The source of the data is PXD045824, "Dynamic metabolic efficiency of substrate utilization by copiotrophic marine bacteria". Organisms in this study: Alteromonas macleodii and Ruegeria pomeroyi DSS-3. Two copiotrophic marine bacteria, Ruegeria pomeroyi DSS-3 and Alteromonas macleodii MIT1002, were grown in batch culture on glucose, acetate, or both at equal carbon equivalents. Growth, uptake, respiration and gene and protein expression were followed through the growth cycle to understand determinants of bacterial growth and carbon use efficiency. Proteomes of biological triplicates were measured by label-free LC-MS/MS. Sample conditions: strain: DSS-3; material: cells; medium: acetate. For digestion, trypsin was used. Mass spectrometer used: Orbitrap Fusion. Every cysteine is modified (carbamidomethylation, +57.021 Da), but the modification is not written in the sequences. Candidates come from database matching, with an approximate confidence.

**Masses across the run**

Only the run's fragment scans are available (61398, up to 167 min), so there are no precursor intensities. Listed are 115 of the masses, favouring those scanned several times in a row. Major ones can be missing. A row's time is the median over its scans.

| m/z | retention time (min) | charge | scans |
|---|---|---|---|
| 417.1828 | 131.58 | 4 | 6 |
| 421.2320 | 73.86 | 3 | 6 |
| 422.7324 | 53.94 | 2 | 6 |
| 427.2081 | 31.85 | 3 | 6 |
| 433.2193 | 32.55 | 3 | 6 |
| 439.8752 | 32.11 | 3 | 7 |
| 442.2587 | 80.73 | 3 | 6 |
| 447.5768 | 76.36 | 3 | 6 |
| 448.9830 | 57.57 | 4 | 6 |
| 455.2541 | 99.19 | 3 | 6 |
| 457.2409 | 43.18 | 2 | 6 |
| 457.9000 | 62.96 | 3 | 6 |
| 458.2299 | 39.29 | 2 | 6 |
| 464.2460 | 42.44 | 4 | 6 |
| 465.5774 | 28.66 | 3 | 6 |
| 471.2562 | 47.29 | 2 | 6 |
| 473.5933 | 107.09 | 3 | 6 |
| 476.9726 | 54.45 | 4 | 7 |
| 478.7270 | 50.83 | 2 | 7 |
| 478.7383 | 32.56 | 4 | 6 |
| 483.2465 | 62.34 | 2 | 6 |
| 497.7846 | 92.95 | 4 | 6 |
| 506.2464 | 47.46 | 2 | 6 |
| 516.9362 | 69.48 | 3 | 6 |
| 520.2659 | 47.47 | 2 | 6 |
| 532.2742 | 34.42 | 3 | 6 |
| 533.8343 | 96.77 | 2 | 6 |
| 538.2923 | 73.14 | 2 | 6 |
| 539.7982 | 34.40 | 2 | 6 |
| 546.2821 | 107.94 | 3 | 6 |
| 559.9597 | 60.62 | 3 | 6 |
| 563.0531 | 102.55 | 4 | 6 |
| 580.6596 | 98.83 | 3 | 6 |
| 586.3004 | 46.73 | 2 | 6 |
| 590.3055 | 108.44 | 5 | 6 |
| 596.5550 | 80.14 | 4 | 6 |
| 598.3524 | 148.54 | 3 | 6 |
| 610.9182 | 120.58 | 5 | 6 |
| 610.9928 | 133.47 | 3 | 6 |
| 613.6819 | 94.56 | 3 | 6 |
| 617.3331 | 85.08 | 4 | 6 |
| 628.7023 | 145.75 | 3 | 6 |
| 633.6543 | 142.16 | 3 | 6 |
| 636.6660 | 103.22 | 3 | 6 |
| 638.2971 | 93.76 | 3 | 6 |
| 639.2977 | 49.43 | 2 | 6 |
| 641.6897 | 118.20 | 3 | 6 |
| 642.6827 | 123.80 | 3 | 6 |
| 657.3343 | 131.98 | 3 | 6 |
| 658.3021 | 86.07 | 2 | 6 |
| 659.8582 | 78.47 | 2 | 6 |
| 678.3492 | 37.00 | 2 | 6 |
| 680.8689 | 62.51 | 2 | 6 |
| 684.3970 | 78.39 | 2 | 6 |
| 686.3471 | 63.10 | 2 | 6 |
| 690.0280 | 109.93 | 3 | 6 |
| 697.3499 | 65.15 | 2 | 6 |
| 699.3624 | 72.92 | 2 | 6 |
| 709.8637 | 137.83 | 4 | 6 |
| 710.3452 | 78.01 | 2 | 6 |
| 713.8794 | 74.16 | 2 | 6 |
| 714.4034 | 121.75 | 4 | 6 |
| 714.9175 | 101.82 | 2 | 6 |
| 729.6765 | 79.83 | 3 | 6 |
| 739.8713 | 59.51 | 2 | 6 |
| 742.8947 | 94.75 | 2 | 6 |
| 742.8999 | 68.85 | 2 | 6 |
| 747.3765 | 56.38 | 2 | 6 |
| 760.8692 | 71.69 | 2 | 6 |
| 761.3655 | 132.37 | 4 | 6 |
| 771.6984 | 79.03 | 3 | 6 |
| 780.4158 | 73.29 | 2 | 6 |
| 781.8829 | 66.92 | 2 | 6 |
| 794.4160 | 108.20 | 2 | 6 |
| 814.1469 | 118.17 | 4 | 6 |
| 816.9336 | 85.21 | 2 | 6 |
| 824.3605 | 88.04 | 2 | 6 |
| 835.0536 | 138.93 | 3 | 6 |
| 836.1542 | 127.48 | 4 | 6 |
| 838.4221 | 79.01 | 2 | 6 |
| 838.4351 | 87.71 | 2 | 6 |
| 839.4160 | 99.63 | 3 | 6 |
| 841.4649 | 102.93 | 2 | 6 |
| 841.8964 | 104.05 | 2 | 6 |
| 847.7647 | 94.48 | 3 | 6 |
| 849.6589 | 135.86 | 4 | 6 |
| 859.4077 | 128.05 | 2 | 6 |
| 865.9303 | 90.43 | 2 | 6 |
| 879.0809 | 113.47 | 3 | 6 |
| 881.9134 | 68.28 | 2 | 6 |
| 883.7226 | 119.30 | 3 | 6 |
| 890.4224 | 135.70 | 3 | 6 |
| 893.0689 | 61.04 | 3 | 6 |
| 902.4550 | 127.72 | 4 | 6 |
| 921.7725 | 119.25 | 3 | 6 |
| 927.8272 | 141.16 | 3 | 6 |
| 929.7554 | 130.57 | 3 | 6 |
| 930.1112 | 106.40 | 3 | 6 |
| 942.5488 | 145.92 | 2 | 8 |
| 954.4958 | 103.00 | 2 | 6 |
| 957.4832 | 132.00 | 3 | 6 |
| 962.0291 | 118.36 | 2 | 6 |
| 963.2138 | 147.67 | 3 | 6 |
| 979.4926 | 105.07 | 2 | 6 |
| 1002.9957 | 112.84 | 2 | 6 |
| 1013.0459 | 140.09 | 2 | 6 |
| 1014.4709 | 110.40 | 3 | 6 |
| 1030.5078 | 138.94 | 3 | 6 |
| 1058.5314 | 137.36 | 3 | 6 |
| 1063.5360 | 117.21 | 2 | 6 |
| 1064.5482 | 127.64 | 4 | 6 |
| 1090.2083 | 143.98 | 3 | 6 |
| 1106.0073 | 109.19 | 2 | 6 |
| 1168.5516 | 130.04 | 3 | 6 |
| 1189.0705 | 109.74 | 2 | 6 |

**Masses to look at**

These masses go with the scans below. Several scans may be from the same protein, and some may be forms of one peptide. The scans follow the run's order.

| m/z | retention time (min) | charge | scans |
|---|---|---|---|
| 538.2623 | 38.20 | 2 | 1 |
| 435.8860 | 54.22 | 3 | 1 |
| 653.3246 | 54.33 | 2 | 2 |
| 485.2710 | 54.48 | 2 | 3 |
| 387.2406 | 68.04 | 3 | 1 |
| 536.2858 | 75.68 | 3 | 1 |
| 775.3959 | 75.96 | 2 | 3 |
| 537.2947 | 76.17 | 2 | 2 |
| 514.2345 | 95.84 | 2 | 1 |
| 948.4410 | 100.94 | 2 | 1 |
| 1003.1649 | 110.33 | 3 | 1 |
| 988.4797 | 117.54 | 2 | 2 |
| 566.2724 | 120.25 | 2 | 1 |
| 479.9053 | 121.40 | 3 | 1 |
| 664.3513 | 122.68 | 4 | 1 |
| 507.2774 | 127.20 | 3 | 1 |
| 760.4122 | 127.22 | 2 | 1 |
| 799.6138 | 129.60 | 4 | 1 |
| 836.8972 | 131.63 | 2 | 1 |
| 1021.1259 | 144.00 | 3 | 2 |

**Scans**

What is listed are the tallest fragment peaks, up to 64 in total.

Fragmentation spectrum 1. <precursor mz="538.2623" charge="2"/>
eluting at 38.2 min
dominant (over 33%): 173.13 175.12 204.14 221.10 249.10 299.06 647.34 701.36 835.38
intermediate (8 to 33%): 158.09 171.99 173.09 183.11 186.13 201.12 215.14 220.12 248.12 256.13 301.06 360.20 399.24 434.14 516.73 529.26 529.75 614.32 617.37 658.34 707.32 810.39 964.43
Match: none found

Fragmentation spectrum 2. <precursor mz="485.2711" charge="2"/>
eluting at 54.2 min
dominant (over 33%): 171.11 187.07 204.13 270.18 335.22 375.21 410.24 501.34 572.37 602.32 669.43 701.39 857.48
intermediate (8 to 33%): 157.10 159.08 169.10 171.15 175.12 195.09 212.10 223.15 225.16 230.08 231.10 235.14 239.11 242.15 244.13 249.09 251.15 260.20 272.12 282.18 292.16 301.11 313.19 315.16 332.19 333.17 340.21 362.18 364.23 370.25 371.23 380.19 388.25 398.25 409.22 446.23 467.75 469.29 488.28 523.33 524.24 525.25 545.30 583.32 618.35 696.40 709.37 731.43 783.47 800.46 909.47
Match: ADNPAIQIK, probability 99%
Protein: Tyrosine recombinase XerD (xerD, Q5LSY2)
Annotation: y6 (669.43), y6 2+ (335.22), int PAIQ (410.24), b2 (187.07), y5 (572.37), y4 (501.34), a2 (159.08), y3 (388.25), y2 (260.20), y3-NH3 (371.23), y3-H2O (370.25), int AIQ (313.19), int PAI (282.18), b3 (301.11), y7 (783.47)
Probable second peptide in the scan: IGVVGVNGAGK, 2+, precursor 485.79. Ions: b2 (171.11), y2 (204.13), b3 (270.18), y4 (332.19), y5 (446.23), y6 (545.30), y7 (602.32), b8 (696.40), y8 (701.39), y9 (800.46), y10 (857.48)

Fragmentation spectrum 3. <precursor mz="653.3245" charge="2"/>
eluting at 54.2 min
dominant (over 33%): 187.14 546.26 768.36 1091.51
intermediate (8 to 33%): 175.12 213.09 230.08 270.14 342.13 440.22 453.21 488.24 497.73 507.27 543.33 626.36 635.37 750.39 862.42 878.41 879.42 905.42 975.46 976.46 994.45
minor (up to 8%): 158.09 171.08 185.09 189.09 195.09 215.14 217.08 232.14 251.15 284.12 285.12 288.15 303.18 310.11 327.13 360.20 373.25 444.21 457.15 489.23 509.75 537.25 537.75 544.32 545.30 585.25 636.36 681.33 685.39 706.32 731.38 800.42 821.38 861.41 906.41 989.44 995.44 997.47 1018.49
Match: TIPDEDKFQGR, probability 99%
Protein: DUF4389 domain-containing protein (SPO0456, Q5LW86)
Annotation: y9 2+ (546.26), a2 (187.14), y9 (1091.51), y1 (175.12), y7 (879.42), y4 (507.27), y8-H2O (976.46), y8 (994.45), y5 (635.37), int PD (213.09), y6 (750.39), y7-NH3 (862.42), y7 2+ (440.22), y8 2+ (497.73), int PDE (342.13), y3 (360.20), b2 (215.14), int PDED (457.15), y9-NH3 2+ (537.75), int PDEDK (585.25), y2 (232.14), int PD-CO (185.09), y1-NH3 (158.09), y9-H2O 2+ (537.25), y7-H2O (861.41), y8-NH3 2+ (489.23)
Probable second peptide in the scan: HGDHEWGDVVR, 2+, precursor 653.80. Ions: b2 (195.09), b3 (310.11), y5 (545.30), y6 (731.38), y8 (997.47)

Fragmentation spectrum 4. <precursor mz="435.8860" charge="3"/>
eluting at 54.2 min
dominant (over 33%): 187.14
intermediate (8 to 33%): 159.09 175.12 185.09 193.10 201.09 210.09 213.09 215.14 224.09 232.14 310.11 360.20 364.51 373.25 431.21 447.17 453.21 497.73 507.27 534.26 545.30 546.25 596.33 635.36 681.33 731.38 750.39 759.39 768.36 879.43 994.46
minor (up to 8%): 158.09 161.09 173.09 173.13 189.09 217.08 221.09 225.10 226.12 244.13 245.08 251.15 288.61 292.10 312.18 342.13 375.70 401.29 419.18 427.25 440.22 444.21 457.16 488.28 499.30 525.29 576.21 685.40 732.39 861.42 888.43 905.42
The same neutral mass as scan 3, in a different charge state and at about the same time. Recurring here: scan 3's y4, y5, y6, y7, y7 2+, y8, y8 2+ and y9 2+.
Match: TIPDEDKFQGR, probability 99%
Protein: DUF4389 domain-containing protein (SPO0456, Q5LW86)
Annotation: a2 (187.14), y9 2+ (546.25), y4 (507.27), y1 (175.12), y8 2+ (497.73), y5 (635.36), y8 (994.46), int PD (213.09), y3 (360.20), y6 (750.39), y7 (879.43), y9 3+ (364.51), int PD-CO (185.09), y7-H2O 2+ (431.21), b2 (215.14), y2 (232.14), int PDED (457.16), int PDE (342.13), y6 2+ (375.70), y1-NH3 (158.09), y7 2+ (440.22), int DE (245.08), y7-H2O (861.42), int DK (244.13), int DE-CO (217.08)
Probable second peptide in the scan: HGDHEWGDVVR, 3+, precursor 436.20. Ions: b3 (310.11), y3 (373.25), b4 (447.17), y4 (488.28), y5 (545.30), y6 (731.38)

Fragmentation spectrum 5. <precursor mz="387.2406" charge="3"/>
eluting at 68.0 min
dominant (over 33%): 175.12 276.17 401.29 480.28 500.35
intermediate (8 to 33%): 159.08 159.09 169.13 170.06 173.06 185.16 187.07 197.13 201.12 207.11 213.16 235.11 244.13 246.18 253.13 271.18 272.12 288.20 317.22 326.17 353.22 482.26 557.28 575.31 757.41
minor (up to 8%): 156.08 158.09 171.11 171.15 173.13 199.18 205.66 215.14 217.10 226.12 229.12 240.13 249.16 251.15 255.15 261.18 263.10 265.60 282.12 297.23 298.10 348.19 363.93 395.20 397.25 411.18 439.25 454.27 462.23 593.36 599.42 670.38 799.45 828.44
Match: IKPVEIYAVK, probability 90%
Protein: Methyltransferase type 11 domain-containing protein (SPO2245, Q5LR84)
Annotation: y4 (480.28), y2 (246.18), y3 (317.22), y5 (593.36)

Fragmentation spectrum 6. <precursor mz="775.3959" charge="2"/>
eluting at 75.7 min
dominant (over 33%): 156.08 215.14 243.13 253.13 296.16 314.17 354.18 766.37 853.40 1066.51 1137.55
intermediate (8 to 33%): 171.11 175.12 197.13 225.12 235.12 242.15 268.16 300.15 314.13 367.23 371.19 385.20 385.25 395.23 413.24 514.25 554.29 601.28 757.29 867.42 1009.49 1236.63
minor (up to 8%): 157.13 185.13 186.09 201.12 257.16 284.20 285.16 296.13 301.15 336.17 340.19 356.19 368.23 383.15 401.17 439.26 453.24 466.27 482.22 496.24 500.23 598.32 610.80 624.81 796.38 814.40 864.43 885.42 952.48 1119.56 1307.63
Match: ELAVAGGVSPDTVTPH, probability 99%
Protein: Tyrosine recombinase XerD (xerD, Q5LSY2)
Annotation: b3 (314.17), y2 (253.13), b2 (243.13), y1 (156.08), y12 (1137.55), a2 (215.14), y7 (766.37), y3 (354.18), y11 (1066.51), b3-H2O (296.16), y8 (853.40), y2-H2O (235.12), int AV (171.11), y5 (554.29), y10 (1009.49), b4-H2O (395.23), int PDT (314.13), a4 (385.25), b4 (413.24), int PDTVT (514.25), int AVA (242.15), y13 (1236.63), b2-H2O (225.12), b7 (598.32), y12-H2O (1119.56), y14 (1307.63), int SPDT (401.17), int VAGG (285.16), y4 (453.24), int LAV (284.20), int LA-CO (157.13), y9 (952.48), b5-H2O (466.27), int AGG (186.09), int TV (201.12), int PDT-H2O (296.13), y10-H2O 2+ (496.24), y3-H2O (336.17), int LA (185.13), int GGVS (301.15)

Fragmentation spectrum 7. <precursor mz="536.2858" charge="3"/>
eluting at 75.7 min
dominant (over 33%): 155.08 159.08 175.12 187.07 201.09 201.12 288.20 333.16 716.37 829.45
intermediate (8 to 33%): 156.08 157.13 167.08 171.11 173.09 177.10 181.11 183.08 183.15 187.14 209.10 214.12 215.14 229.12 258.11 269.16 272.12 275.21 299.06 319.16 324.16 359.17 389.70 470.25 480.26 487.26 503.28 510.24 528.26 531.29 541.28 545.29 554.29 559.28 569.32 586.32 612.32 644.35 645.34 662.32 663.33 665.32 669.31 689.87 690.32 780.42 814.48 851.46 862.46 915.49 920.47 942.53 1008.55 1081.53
Match: HAFATHLLANGADLR, probability 99%
Protein: Tyrosine recombinase XerD (xerD, Q5LSY2)
Annotation: y2 (288.20), b6 2+ (333.16), y1 (175.12), y8 (829.45), y7 (716.37), b2 (209.10), b5 (528.26), b5-H2O (510.24), y6 (645.34), b7 2+ (389.70), a2 (181.11), y9 (942.53), b6-H2O 2+ (324.16), y5 (531.29), b6 (665.32)

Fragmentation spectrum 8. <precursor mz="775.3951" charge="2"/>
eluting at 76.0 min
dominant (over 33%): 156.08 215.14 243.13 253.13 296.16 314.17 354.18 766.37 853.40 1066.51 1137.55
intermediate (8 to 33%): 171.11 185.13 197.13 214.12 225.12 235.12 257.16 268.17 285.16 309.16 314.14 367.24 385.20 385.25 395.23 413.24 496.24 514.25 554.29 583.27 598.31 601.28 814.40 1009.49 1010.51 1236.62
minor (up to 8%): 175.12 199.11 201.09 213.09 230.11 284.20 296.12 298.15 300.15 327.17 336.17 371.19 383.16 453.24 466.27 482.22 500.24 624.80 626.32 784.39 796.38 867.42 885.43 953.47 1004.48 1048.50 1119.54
The same precursor as scan 6 and at about the same time. The peaks in common include that scan's y4, y5, y7, y8, y10, y11, y12 and y13.
Match: ELAVAGGVSPDTVTPH, probability 99%
Protein: Tyrosine recombinase XerD (xerD, Q5LSY2)
Annotation: b3 (314.17), y2 (253.13), b2 (243.13), y1 (156.08), y11 (1066.51), y12 (1137.55), a2 (215.14), y3 (354.18), y8 (853.40), b3-H2O (296.16), y7 (766.37), y2-H2O (235.12), int AV (171.11), b4 (413.24), y5 (554.29), int PDTVT (514.25), b4-H2O (395.23), b2-H2O (225.12), y10 (1009.49), int LA (185.13), a4 (385.25), int VAGG (285.16), int GGV (214.12), y13 (1236.62), int PDT (314.14), int PDT-H2O (296.12), b5-H2O (466.27), int TP (199.11), int PD (213.09), y4 (453.24), y3-H2O (336.17), y12-H2O (1119.54), int LAV (284.20), y11-H2O (1048.50)

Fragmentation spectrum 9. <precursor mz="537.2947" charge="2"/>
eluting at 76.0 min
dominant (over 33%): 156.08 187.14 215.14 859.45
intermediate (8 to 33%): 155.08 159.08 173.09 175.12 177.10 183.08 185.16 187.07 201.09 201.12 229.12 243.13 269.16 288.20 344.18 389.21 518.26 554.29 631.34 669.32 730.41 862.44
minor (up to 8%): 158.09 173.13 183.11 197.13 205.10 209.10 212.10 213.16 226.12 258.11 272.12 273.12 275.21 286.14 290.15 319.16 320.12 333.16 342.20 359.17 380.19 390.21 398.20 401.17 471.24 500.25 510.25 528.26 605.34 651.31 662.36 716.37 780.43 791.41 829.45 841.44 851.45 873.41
Match: TLEVIEVDR, probability 99%
Protein: Tyrosine recombinase XerD (xerD, Q5LSY2)
Annotation: a2 (187.14), y7 (859.45), b2 (215.14), y5 (631.34), y1 (175.12), y6 (730.41), y4 (518.26), b3 (344.18), y3 (389.21), int EV-CO (201.12), int VI-CO (185.16), int LE (243.13), int EV (229.12), y7-H2O (841.44), int VI (213.16), int LEV (342.20), y2-NH3 (273.12), y1-NH3 (158.09), y2 (290.15), y4-H2O (500.25), b2-H2O (197.13), int EVIE (471.24)

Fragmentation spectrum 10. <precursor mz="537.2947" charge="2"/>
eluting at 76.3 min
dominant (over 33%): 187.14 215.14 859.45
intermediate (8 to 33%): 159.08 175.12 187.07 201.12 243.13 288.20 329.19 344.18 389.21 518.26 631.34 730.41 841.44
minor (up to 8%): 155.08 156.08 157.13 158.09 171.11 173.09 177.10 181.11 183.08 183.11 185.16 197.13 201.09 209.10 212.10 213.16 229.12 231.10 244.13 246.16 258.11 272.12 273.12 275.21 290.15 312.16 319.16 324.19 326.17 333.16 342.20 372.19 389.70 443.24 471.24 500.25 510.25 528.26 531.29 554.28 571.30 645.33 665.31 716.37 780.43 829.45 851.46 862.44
The same precursor as scan 9 and at about the same time. Shared peaks include that scan's b3, y1, y2, y3, y4, y5, y6 and y7.
Match: TLEVIEVDR, probability 99%
Protein: Tyrosine recombinase XerD (xerD, Q5LSY2)
Annotation: a2 (187.14), y7 (859.45), b2 (215.14), y5 (631.34), y1 (175.12), y6 (730.41), y4 (518.26), b3 (344.18), y3 (389.21), int EV-CO (201.12), int LE (243.13), y7-H2O (841.44), int EV (229.12), y2-NH3 (273.12), y1-NH3 (158.09), int LEV (342.20), int VI-CO (185.16), y2 (290.15), y3-NH3 (372.19), y4-H2O (500.25), b2-H2O (197.13), b3-H2O (326.17), int VI (213.16), int EVIE (471.24), int LEV-H2O (324.19)
Probable second peptide in the scan: HAFATHLLANGADLR, 3+, precursor 536.29. Ions: b2 (209.10), y2 (288.20), b5 (528.26), y6 (645.33), b6 (665.31), y7 (716.37), y8 (829.45)

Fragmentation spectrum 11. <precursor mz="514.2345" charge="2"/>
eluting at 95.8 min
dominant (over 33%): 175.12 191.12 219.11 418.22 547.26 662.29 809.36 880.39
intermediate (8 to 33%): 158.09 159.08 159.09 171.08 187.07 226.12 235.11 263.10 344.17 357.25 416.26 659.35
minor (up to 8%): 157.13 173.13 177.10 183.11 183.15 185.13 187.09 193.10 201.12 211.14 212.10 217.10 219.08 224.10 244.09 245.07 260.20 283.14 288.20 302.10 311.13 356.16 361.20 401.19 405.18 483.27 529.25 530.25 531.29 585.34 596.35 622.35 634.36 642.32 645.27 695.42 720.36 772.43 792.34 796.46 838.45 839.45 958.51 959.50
Match: FAFDEGWR, probability 99%
Protein: Tyrosine recombinase XerD (xerD, Q5LSY2)
Annotation: y6 (809.36), a2 (191.12), y4 (547.26), y5 (662.29), b2 (219.11), y7 (880.39), y1 (175.12), y3 (418.22), imm W (159.09), int EG-CO (159.08), int EG (187.07), y1-NH3 (158.09), int FD (263.10), y2-NH3 (344.17), int FD-CO (235.11), y4-H2O (529.25), y3-NH3 (401.19), y2 (361.20), y5-NH3 (645.27), y6 2+ (405.18), int DEG (302.10), y6-NH3 (792.34), int DE (245.07)

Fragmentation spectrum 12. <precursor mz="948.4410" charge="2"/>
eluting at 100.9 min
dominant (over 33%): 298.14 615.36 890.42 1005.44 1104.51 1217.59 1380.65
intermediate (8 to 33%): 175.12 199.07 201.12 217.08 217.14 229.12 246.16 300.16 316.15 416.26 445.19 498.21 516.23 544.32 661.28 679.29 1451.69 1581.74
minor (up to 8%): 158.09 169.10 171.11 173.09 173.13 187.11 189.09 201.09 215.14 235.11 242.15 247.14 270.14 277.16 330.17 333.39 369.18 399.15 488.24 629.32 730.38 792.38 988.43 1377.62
Match: DTVEAYLVDCDAQGLAR, probability 99%
Protein: Tyrosine recombinase XerD (xerD, Q5LSY2)
Annotation: y9 (1005.44), y10 (1104.51), y11 (1217.59), y12 (1380.65), b3-H2O (298.14), y8 (890.42), y6 (615.36), y1 (175.12), y13 (1451.69), b4 (445.19), b5 (516.23), y4 (416.26), int VE (229.12), int VEA (300.16), y2 (246.16), b2 (217.08), b2-H2O (199.07), b6 (679.29), b3 (316.15), b6-H2O (661.28), y5 (544.32), int TV (201.12), y7 (730.38), b7 (792.38), int EA (201.09), a5 (488.24), int YL (277.16), int TVE (330.17), int AY (235.11), a2 (189.09), int GLA (242.15), int EA-CO (173.09), y1-NH3 (158.09), int GL (171.11), int TV-CO (173.13)

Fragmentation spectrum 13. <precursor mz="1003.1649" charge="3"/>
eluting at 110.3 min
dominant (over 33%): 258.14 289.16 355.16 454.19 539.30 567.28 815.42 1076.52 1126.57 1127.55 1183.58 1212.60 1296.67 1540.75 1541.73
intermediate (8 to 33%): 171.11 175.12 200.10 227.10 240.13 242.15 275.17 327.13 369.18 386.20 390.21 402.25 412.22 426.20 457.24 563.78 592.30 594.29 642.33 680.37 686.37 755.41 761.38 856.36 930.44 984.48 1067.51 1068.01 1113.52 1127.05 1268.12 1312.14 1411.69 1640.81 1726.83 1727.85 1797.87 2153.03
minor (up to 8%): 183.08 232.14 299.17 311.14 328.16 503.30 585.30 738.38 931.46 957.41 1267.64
Match: SGLQAQGITPEQASVEDLGPVDEFHIGGR, probability 99%
Protein: Methyltransferase type 11 domain-containing protein (SPO2245, Q5LR84)
Annotation: y11 (1183.58), y3 (289.16), y10 (1126.57), y7 (815.42), y14 (1540.75), y20 2+ (1076.52), y12 (1296.67), int PEQ (355.16), y5 (539.30), b3 (258.14), b5 (457.24), int PEQA (426.20), y13 (1411.69), int LQ (242.15), y21 2+ (1127.05), b4 (386.20), y6 (686.37), y8 (930.44), y11 2+ (592.30), y16 (1726.83), int PE (227.10), y10 2+ (563.78), y1 (175.12), int QA (200.10), y4 (402.25), y17 (1797.87), int GL (171.11), y20-NH3 2+ (1068.01), b8 (755.41), b7 (642.33), y20-H2O 2+ (1067.51), b4-NH3 (369.18), b3-H2O (240.13), b6 (585.30), y2 (232.14), int GLQ (299.17), b8-NH3 (738.38), int QAQ (328.16)

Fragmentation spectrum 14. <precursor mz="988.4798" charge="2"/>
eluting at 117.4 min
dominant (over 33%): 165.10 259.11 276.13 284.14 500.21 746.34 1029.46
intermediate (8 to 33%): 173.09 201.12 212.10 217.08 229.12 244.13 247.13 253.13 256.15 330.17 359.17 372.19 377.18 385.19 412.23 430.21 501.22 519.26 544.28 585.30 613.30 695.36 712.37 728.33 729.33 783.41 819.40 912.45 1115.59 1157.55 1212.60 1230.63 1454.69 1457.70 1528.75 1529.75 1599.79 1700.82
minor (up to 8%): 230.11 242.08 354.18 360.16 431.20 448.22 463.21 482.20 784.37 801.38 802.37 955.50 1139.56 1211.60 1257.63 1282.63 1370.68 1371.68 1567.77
Match: FQTAASNVKPWPWTDLD, probability 99%
Protein: DUF4389 domain-containing protein (SPO0456, Q5LW86)
Annotation: b2 (276.13), y6 (746.34), int PW (284.14), int PWTD (500.21), y8 (1029.46), b2-NH3 (259.11), b3-H2O (359.17), y2 (247.13), b3 (377.18), int PW-CO (256.15), int PWT (385.19), y9 (1157.55), b11 (1230.63), y12 (1457.70), b4-H2O (430.21), int PWTDL (613.30), int KPW (412.23), y14 (1599.79), y6-H2O (728.33), int TAA (244.13), y13 iso1 (1529.75), int TD (217.08), y15 (1700.82), int TA (173.09), int QT-H2O (212.10), b8 (819.40), b11-H2O (1212.60), int QTAA (372.19), b5 (519.26), y2-H2O (229.12), int TDL (330.17), y13 (1528.75), b4 (448.22), int QT (230.11), b8-NH3 (802.37), y11 iso1 (1371.68), b8-H2O (801.38), y11 (1370.68), b4-NH3 (431.20), y4 (463.21), y9-H2O (1139.56), b3-NH3 (360.16)

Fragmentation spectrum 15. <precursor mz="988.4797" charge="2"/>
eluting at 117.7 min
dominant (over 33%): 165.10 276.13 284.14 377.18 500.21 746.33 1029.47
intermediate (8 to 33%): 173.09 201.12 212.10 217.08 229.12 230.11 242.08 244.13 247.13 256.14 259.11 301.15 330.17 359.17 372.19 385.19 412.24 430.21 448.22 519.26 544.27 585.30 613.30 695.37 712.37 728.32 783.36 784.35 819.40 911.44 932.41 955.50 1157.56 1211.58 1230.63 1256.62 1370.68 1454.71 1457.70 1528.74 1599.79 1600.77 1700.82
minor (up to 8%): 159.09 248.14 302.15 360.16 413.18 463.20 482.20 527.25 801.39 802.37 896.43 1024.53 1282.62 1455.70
The same precursor as scan 14 and at about the same time. The peaks in common include scan 14's y6, y8, y9, y11, y12, y13, y14 and y15.
Match: FQTAASNVKPWPWTDLD, probability 99%
Protein: DUF4389 domain-containing protein (SPO0456, Q5LW86)
Annotation: b2 (276.13), y6 (746.33), int PW (284.14), int PWTD (500.21), y8 (1029.47), b3 (377.18), b2-NH3 (259.11), y9 (1157.56), b3-H2O (359.17), int PW-CO (256.14), y12 (1457.70), int PWTDL (613.30), y15 (1700.82), b4-H2O (430.21), y2 (247.13), b11 (1230.63), int PWT (385.19), y13 (1528.74), b8 (819.40), y6-H2O (728.32), int TAA (244.13), y14 (1599.79), int TA (173.09), int QTAA (372.19), int KPW (412.24), y2-H2O (229.12), int TD (217.08), b4 (448.22), b5 (519.26), int QT-H2O (212.10), y7 (932.41), y11 (1370.68), int QT (230.11), int QTA (301.15), int TDL (330.17), y10 (1256.62), imm W (159.09), b3-NH3 (360.16), a2 (248.14), b8-NH3 (802.37), b8-H2O (801.39), y4 (463.20)

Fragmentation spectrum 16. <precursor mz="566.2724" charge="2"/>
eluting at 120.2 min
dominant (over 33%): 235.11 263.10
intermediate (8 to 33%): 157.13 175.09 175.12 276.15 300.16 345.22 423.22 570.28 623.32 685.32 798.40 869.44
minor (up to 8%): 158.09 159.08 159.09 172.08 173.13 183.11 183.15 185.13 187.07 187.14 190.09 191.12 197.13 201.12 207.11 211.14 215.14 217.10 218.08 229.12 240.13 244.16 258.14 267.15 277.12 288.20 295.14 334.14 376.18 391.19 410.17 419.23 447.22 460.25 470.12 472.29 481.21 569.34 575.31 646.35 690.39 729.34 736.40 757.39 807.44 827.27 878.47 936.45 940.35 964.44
Match: DFAIDFFEK, probability 99%
Protein: Methyltransferase type 11 domain-containing protein (SPO2245, Q5LR84)
Annotation: a2 (235.11), b2 (263.10), y7 (869.44), y5 (685.32), y3 (423.22), int AID (300.16), y6 (798.40), int AI-CO (157.13), y2 (276.15), b3 (334.14), y2-H2O (258.14), b4 (447.22), int AI (185.13), int IDF (376.18), int FE (277.12), int ID (229.12), int FF (295.14), int ID-CO (201.12), int DFF (410.17), int FF-CO (267.15), y6-NH3 2+ (391.19)

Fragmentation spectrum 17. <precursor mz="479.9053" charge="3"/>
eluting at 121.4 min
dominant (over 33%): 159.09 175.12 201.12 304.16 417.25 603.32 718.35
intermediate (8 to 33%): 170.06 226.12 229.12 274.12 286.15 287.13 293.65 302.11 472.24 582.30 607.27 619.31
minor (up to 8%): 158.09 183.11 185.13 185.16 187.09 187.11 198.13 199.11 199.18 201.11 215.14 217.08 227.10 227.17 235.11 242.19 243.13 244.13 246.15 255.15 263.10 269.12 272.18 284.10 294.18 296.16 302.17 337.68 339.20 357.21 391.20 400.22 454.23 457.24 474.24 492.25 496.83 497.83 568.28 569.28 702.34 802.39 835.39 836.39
Match: DLKDFTDWLER, probability 99%
Protein: Tyrosine recombinase XerD (xerD, Q5LSY2)
Annotation: y3 (417.25), imm W (159.09), a2 (201.12), y1 (175.12), y4 (603.32), y2 (304.16), y5 (718.35), b4 (472.24), y2-NH3 (287.13), b5 (619.31), y4-NH3 2+ (293.65), int DW-CO (274.12), y2-H2O (286.15), int DW (302.11), b2 (229.12), int KDF (391.20), b6-H2O (702.34), int KD (244.13), y1-NH3 (158.09), int DF-CO (235.11), y3-NH3 (400.22), int LE-CO (215.14), b3 (357.21), b4-H2O (454.23), int LE (243.13), y4 2+ (302.17), int DF (263.10), b3-H2O (339.20), int TD (217.08), int LK (242.19)

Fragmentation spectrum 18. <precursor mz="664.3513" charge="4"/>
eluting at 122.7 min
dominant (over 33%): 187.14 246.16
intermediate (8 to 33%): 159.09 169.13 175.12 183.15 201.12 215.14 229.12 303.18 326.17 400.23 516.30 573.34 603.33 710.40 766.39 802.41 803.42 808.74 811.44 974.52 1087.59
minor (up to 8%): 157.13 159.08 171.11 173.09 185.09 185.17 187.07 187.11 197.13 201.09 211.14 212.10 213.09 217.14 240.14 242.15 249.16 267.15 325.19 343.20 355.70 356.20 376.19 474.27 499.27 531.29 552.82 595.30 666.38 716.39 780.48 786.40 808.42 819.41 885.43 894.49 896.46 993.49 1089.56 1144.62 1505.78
Match: TIQTLLGHADVSTTEIYTHVLDAR, probability 90%
Protein: Tyrosine recombinase XerD (xerD, Q5LSY2)
Annotation: a2 (187.14), y2 (246.16), b2 (215.14), y6 (710.40), y8 (974.52), y1 (175.12), y7 (811.44), y5 (573.34), int LD-CO (201.12), int LD (229.12), y9 (1087.59), b3-NH3 (326.17), b3 (343.20), b3-H2O (325.19), y4 (474.27), int AD-CO (159.08), y13 (1505.78), int IQ (242.15), b2-H2O (197.13), int VS (187.11), int LG (171.11), int AD (187.07), y6 2+ (355.70)

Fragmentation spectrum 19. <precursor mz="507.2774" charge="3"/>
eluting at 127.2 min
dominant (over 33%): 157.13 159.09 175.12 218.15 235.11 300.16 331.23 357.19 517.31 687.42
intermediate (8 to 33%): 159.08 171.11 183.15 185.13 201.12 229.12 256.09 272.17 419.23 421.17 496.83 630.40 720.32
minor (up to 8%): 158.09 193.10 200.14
Match: LADFGTDLGIWIAK, probability 99%
Protein: DUF4389 domain-containing protein (SPO0456, Q5LW86)
Annotation: y6 (687.42), imm W (159.09), y2 (218.15), y4 (517.31), int GIW (357.19), a2 (157.13), b3 (300.16), y3 (331.23), int DFGT (421.17), b2 (185.13), b7 (720.32), y2-NH3 (201.12), y5 (630.40), int LG (171.11), int DL (229.12), y2-H2O (200.14)

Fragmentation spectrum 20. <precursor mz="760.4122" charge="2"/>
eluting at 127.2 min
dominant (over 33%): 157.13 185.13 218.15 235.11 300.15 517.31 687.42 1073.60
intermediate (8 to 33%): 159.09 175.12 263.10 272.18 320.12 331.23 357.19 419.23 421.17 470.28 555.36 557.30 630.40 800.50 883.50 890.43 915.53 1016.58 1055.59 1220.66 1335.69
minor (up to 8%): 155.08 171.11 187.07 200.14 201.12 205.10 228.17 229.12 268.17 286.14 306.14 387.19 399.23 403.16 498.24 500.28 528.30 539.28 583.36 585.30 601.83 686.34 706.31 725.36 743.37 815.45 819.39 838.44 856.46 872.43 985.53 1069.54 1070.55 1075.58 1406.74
Same neutral mass as scan 19, in a different charge state and at about the same time. Shared peaks include scan 19's b2, b3, y2, y3, y4, y5 and y6.
Match: LADFGTDLGIWIAK, probability 99%
Protein: DUF4389 domain-containing protein (SPO0456, Q5LW86)
Annotation: b3 (300.15), int DF-CO (235.11), y4 (517.31), a2 (157.13), y10 (1073.60), b2 (185.13), y2 (218.15), y6 (687.42), y3 (331.23), y8 (915.53), y7 (800.50), y12 (1335.69), y11 (1220.66), y9 (1016.58), imm W (159.09), int DF (263.10), int GIW (357.19), y10-H2O (1055.59), int LGIW (470.28), int DFG (320.12), int DFGT (421.17), b9 (890.43), y5 (630.40), y2-H2O (200.14), y2-NH3 (201.12), int DLG (286.14), y13 (1406.74), int DL (229.12), int LG (171.11), int GTDL (387.19), y10-H2O 2+ (528.30), int FG (205.10), y11-H2O 2+ (601.83), int AD (187.07), int FGT (306.14)

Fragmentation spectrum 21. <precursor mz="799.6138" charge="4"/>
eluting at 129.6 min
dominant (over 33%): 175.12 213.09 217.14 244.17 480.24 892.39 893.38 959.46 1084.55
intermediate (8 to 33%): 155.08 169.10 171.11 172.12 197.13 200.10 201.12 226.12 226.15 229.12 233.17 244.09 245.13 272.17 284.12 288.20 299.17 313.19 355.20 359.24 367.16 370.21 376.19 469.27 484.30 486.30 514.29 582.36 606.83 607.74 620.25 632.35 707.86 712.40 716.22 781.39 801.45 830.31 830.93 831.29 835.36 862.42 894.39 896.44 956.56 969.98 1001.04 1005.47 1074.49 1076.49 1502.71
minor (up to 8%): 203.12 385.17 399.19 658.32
Match: none found
Several fragments fit a peptide of similar m/z: VAIAAGVPVIPATEVLGDDMDAIR, 3+, precursor 798.43. Ions: b2 (171.11), y1 (175.12), y2 (288.20), y3 (359.24), b7 (582.36), y7 (835.36), y9 (1005.47), y14 (1502.71)

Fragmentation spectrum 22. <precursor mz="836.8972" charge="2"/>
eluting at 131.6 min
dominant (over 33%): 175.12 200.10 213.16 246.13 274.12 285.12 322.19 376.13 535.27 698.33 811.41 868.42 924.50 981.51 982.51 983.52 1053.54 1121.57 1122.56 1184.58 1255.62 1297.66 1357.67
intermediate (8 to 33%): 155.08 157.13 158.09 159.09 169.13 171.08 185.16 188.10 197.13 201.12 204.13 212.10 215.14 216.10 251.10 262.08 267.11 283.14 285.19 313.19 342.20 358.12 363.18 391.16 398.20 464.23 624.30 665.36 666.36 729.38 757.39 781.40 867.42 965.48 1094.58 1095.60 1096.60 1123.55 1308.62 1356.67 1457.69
Match: NTCLMELLYATGMR, probability 99%
Protein: Tyrosine recombinase XerD (xerD, Q5LSY2)
Annotation: y10 (1184.58), y6 (698.33), y9 (1053.54), y1 (175.12), y7 (811.41), y8 (924.50), b3 (376.13), y5 (535.27), y11 (1297.66), y12 (1457.69), y4 (464.23), b2 (216.10), y1-NH3 (158.09), y3 (363.18), b3-H2O (358.12), a2 (188.10)

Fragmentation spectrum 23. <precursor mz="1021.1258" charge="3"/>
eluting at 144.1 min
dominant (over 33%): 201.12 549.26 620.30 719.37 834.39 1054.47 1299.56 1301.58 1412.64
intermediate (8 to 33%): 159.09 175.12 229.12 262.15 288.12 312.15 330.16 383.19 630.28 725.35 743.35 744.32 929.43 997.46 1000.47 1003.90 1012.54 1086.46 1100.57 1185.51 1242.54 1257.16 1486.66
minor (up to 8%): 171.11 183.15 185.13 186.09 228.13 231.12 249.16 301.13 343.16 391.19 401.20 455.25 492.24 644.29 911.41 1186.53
Match: no confident match

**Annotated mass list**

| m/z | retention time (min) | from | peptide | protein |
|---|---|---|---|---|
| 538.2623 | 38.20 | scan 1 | unassigned | - |
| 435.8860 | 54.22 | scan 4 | TIPDEDKFQGR | DUF4389 domain-containing protein (Q5LW86) |
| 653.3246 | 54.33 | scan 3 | TIPDEDKFQGR | DUF4389 domain-containing protein (Q5LW86) |
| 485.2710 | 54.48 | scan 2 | ADNPAIQIK | xerD |
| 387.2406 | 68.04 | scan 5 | IKPVEIYAVK | Methyltransferase type 11 domain-containing protein (Q5LR84) |
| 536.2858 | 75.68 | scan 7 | HAFATHLLANGADLR | xerD |
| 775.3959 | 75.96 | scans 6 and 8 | ELAVAGGVSPDTVTPH | xerD |
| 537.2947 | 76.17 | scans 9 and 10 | TLEVIEVDR | xerD |
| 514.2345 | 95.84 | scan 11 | FAFDEGWR | xerD |
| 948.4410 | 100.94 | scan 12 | DTVEAYLVDCDAQGLAR | xerD |
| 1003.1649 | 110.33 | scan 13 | SGLQAQGITPEQASVEDLGPVDEFHIGGR | Methyltransferase type 11 domain-containing protein (Q5LR84) |
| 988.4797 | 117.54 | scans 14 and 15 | FQTAASNVKPWPWTDLD | DUF4389 domain-containing protein (Q5LW86) |
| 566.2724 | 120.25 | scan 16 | DFAIDFFEK | Methyltransferase type 11 domain-containing protein (Q5LR84) |
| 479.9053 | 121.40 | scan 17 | DLKDFTDWLER | xerD |
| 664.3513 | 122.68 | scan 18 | TIQTLLGHADVSTTEIYTHVLDAR | xerD |
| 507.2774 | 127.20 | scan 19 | LADFGTDLGIWIAK | DUF4389 domain-containing protein (Q5LW86) |
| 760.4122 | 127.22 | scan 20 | LADFGTDLGIWIAK | DUF4389 domain-containing protein (Q5LW86) |
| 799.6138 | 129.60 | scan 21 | unassigned | - |
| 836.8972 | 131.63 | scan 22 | NTCLMELLYATGMR | xerD |
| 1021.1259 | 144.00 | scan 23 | unassigned | - |

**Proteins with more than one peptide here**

- Scans 2, 6, 7, 8, 9, 10, 11, 12, 17, 18 and 22: 9 peptides of Tyrosine recombinase XerD (xerD, Q5LSY2). These scans cover residues 36-46, 57-73, 89-105, 116-124, 142-155, 242-257 and 261-299 of its 319 residues.
- Scans 3, 4, 14, 15, 19 and 20: 3 peptides of DUF4389 domain-containing protein (SPO0456, Q5LW86). These scans cover residues 2-12, 69-82 and 86-102 of its 102 residues.
- Scans 5, 13 and 16: 3 peptides of Methyltransferase type 11 domain-containing protein (SPO2245, Q5LR84). These scans cover residues 153-181, 349-357 and 397-406 of its 407 residues.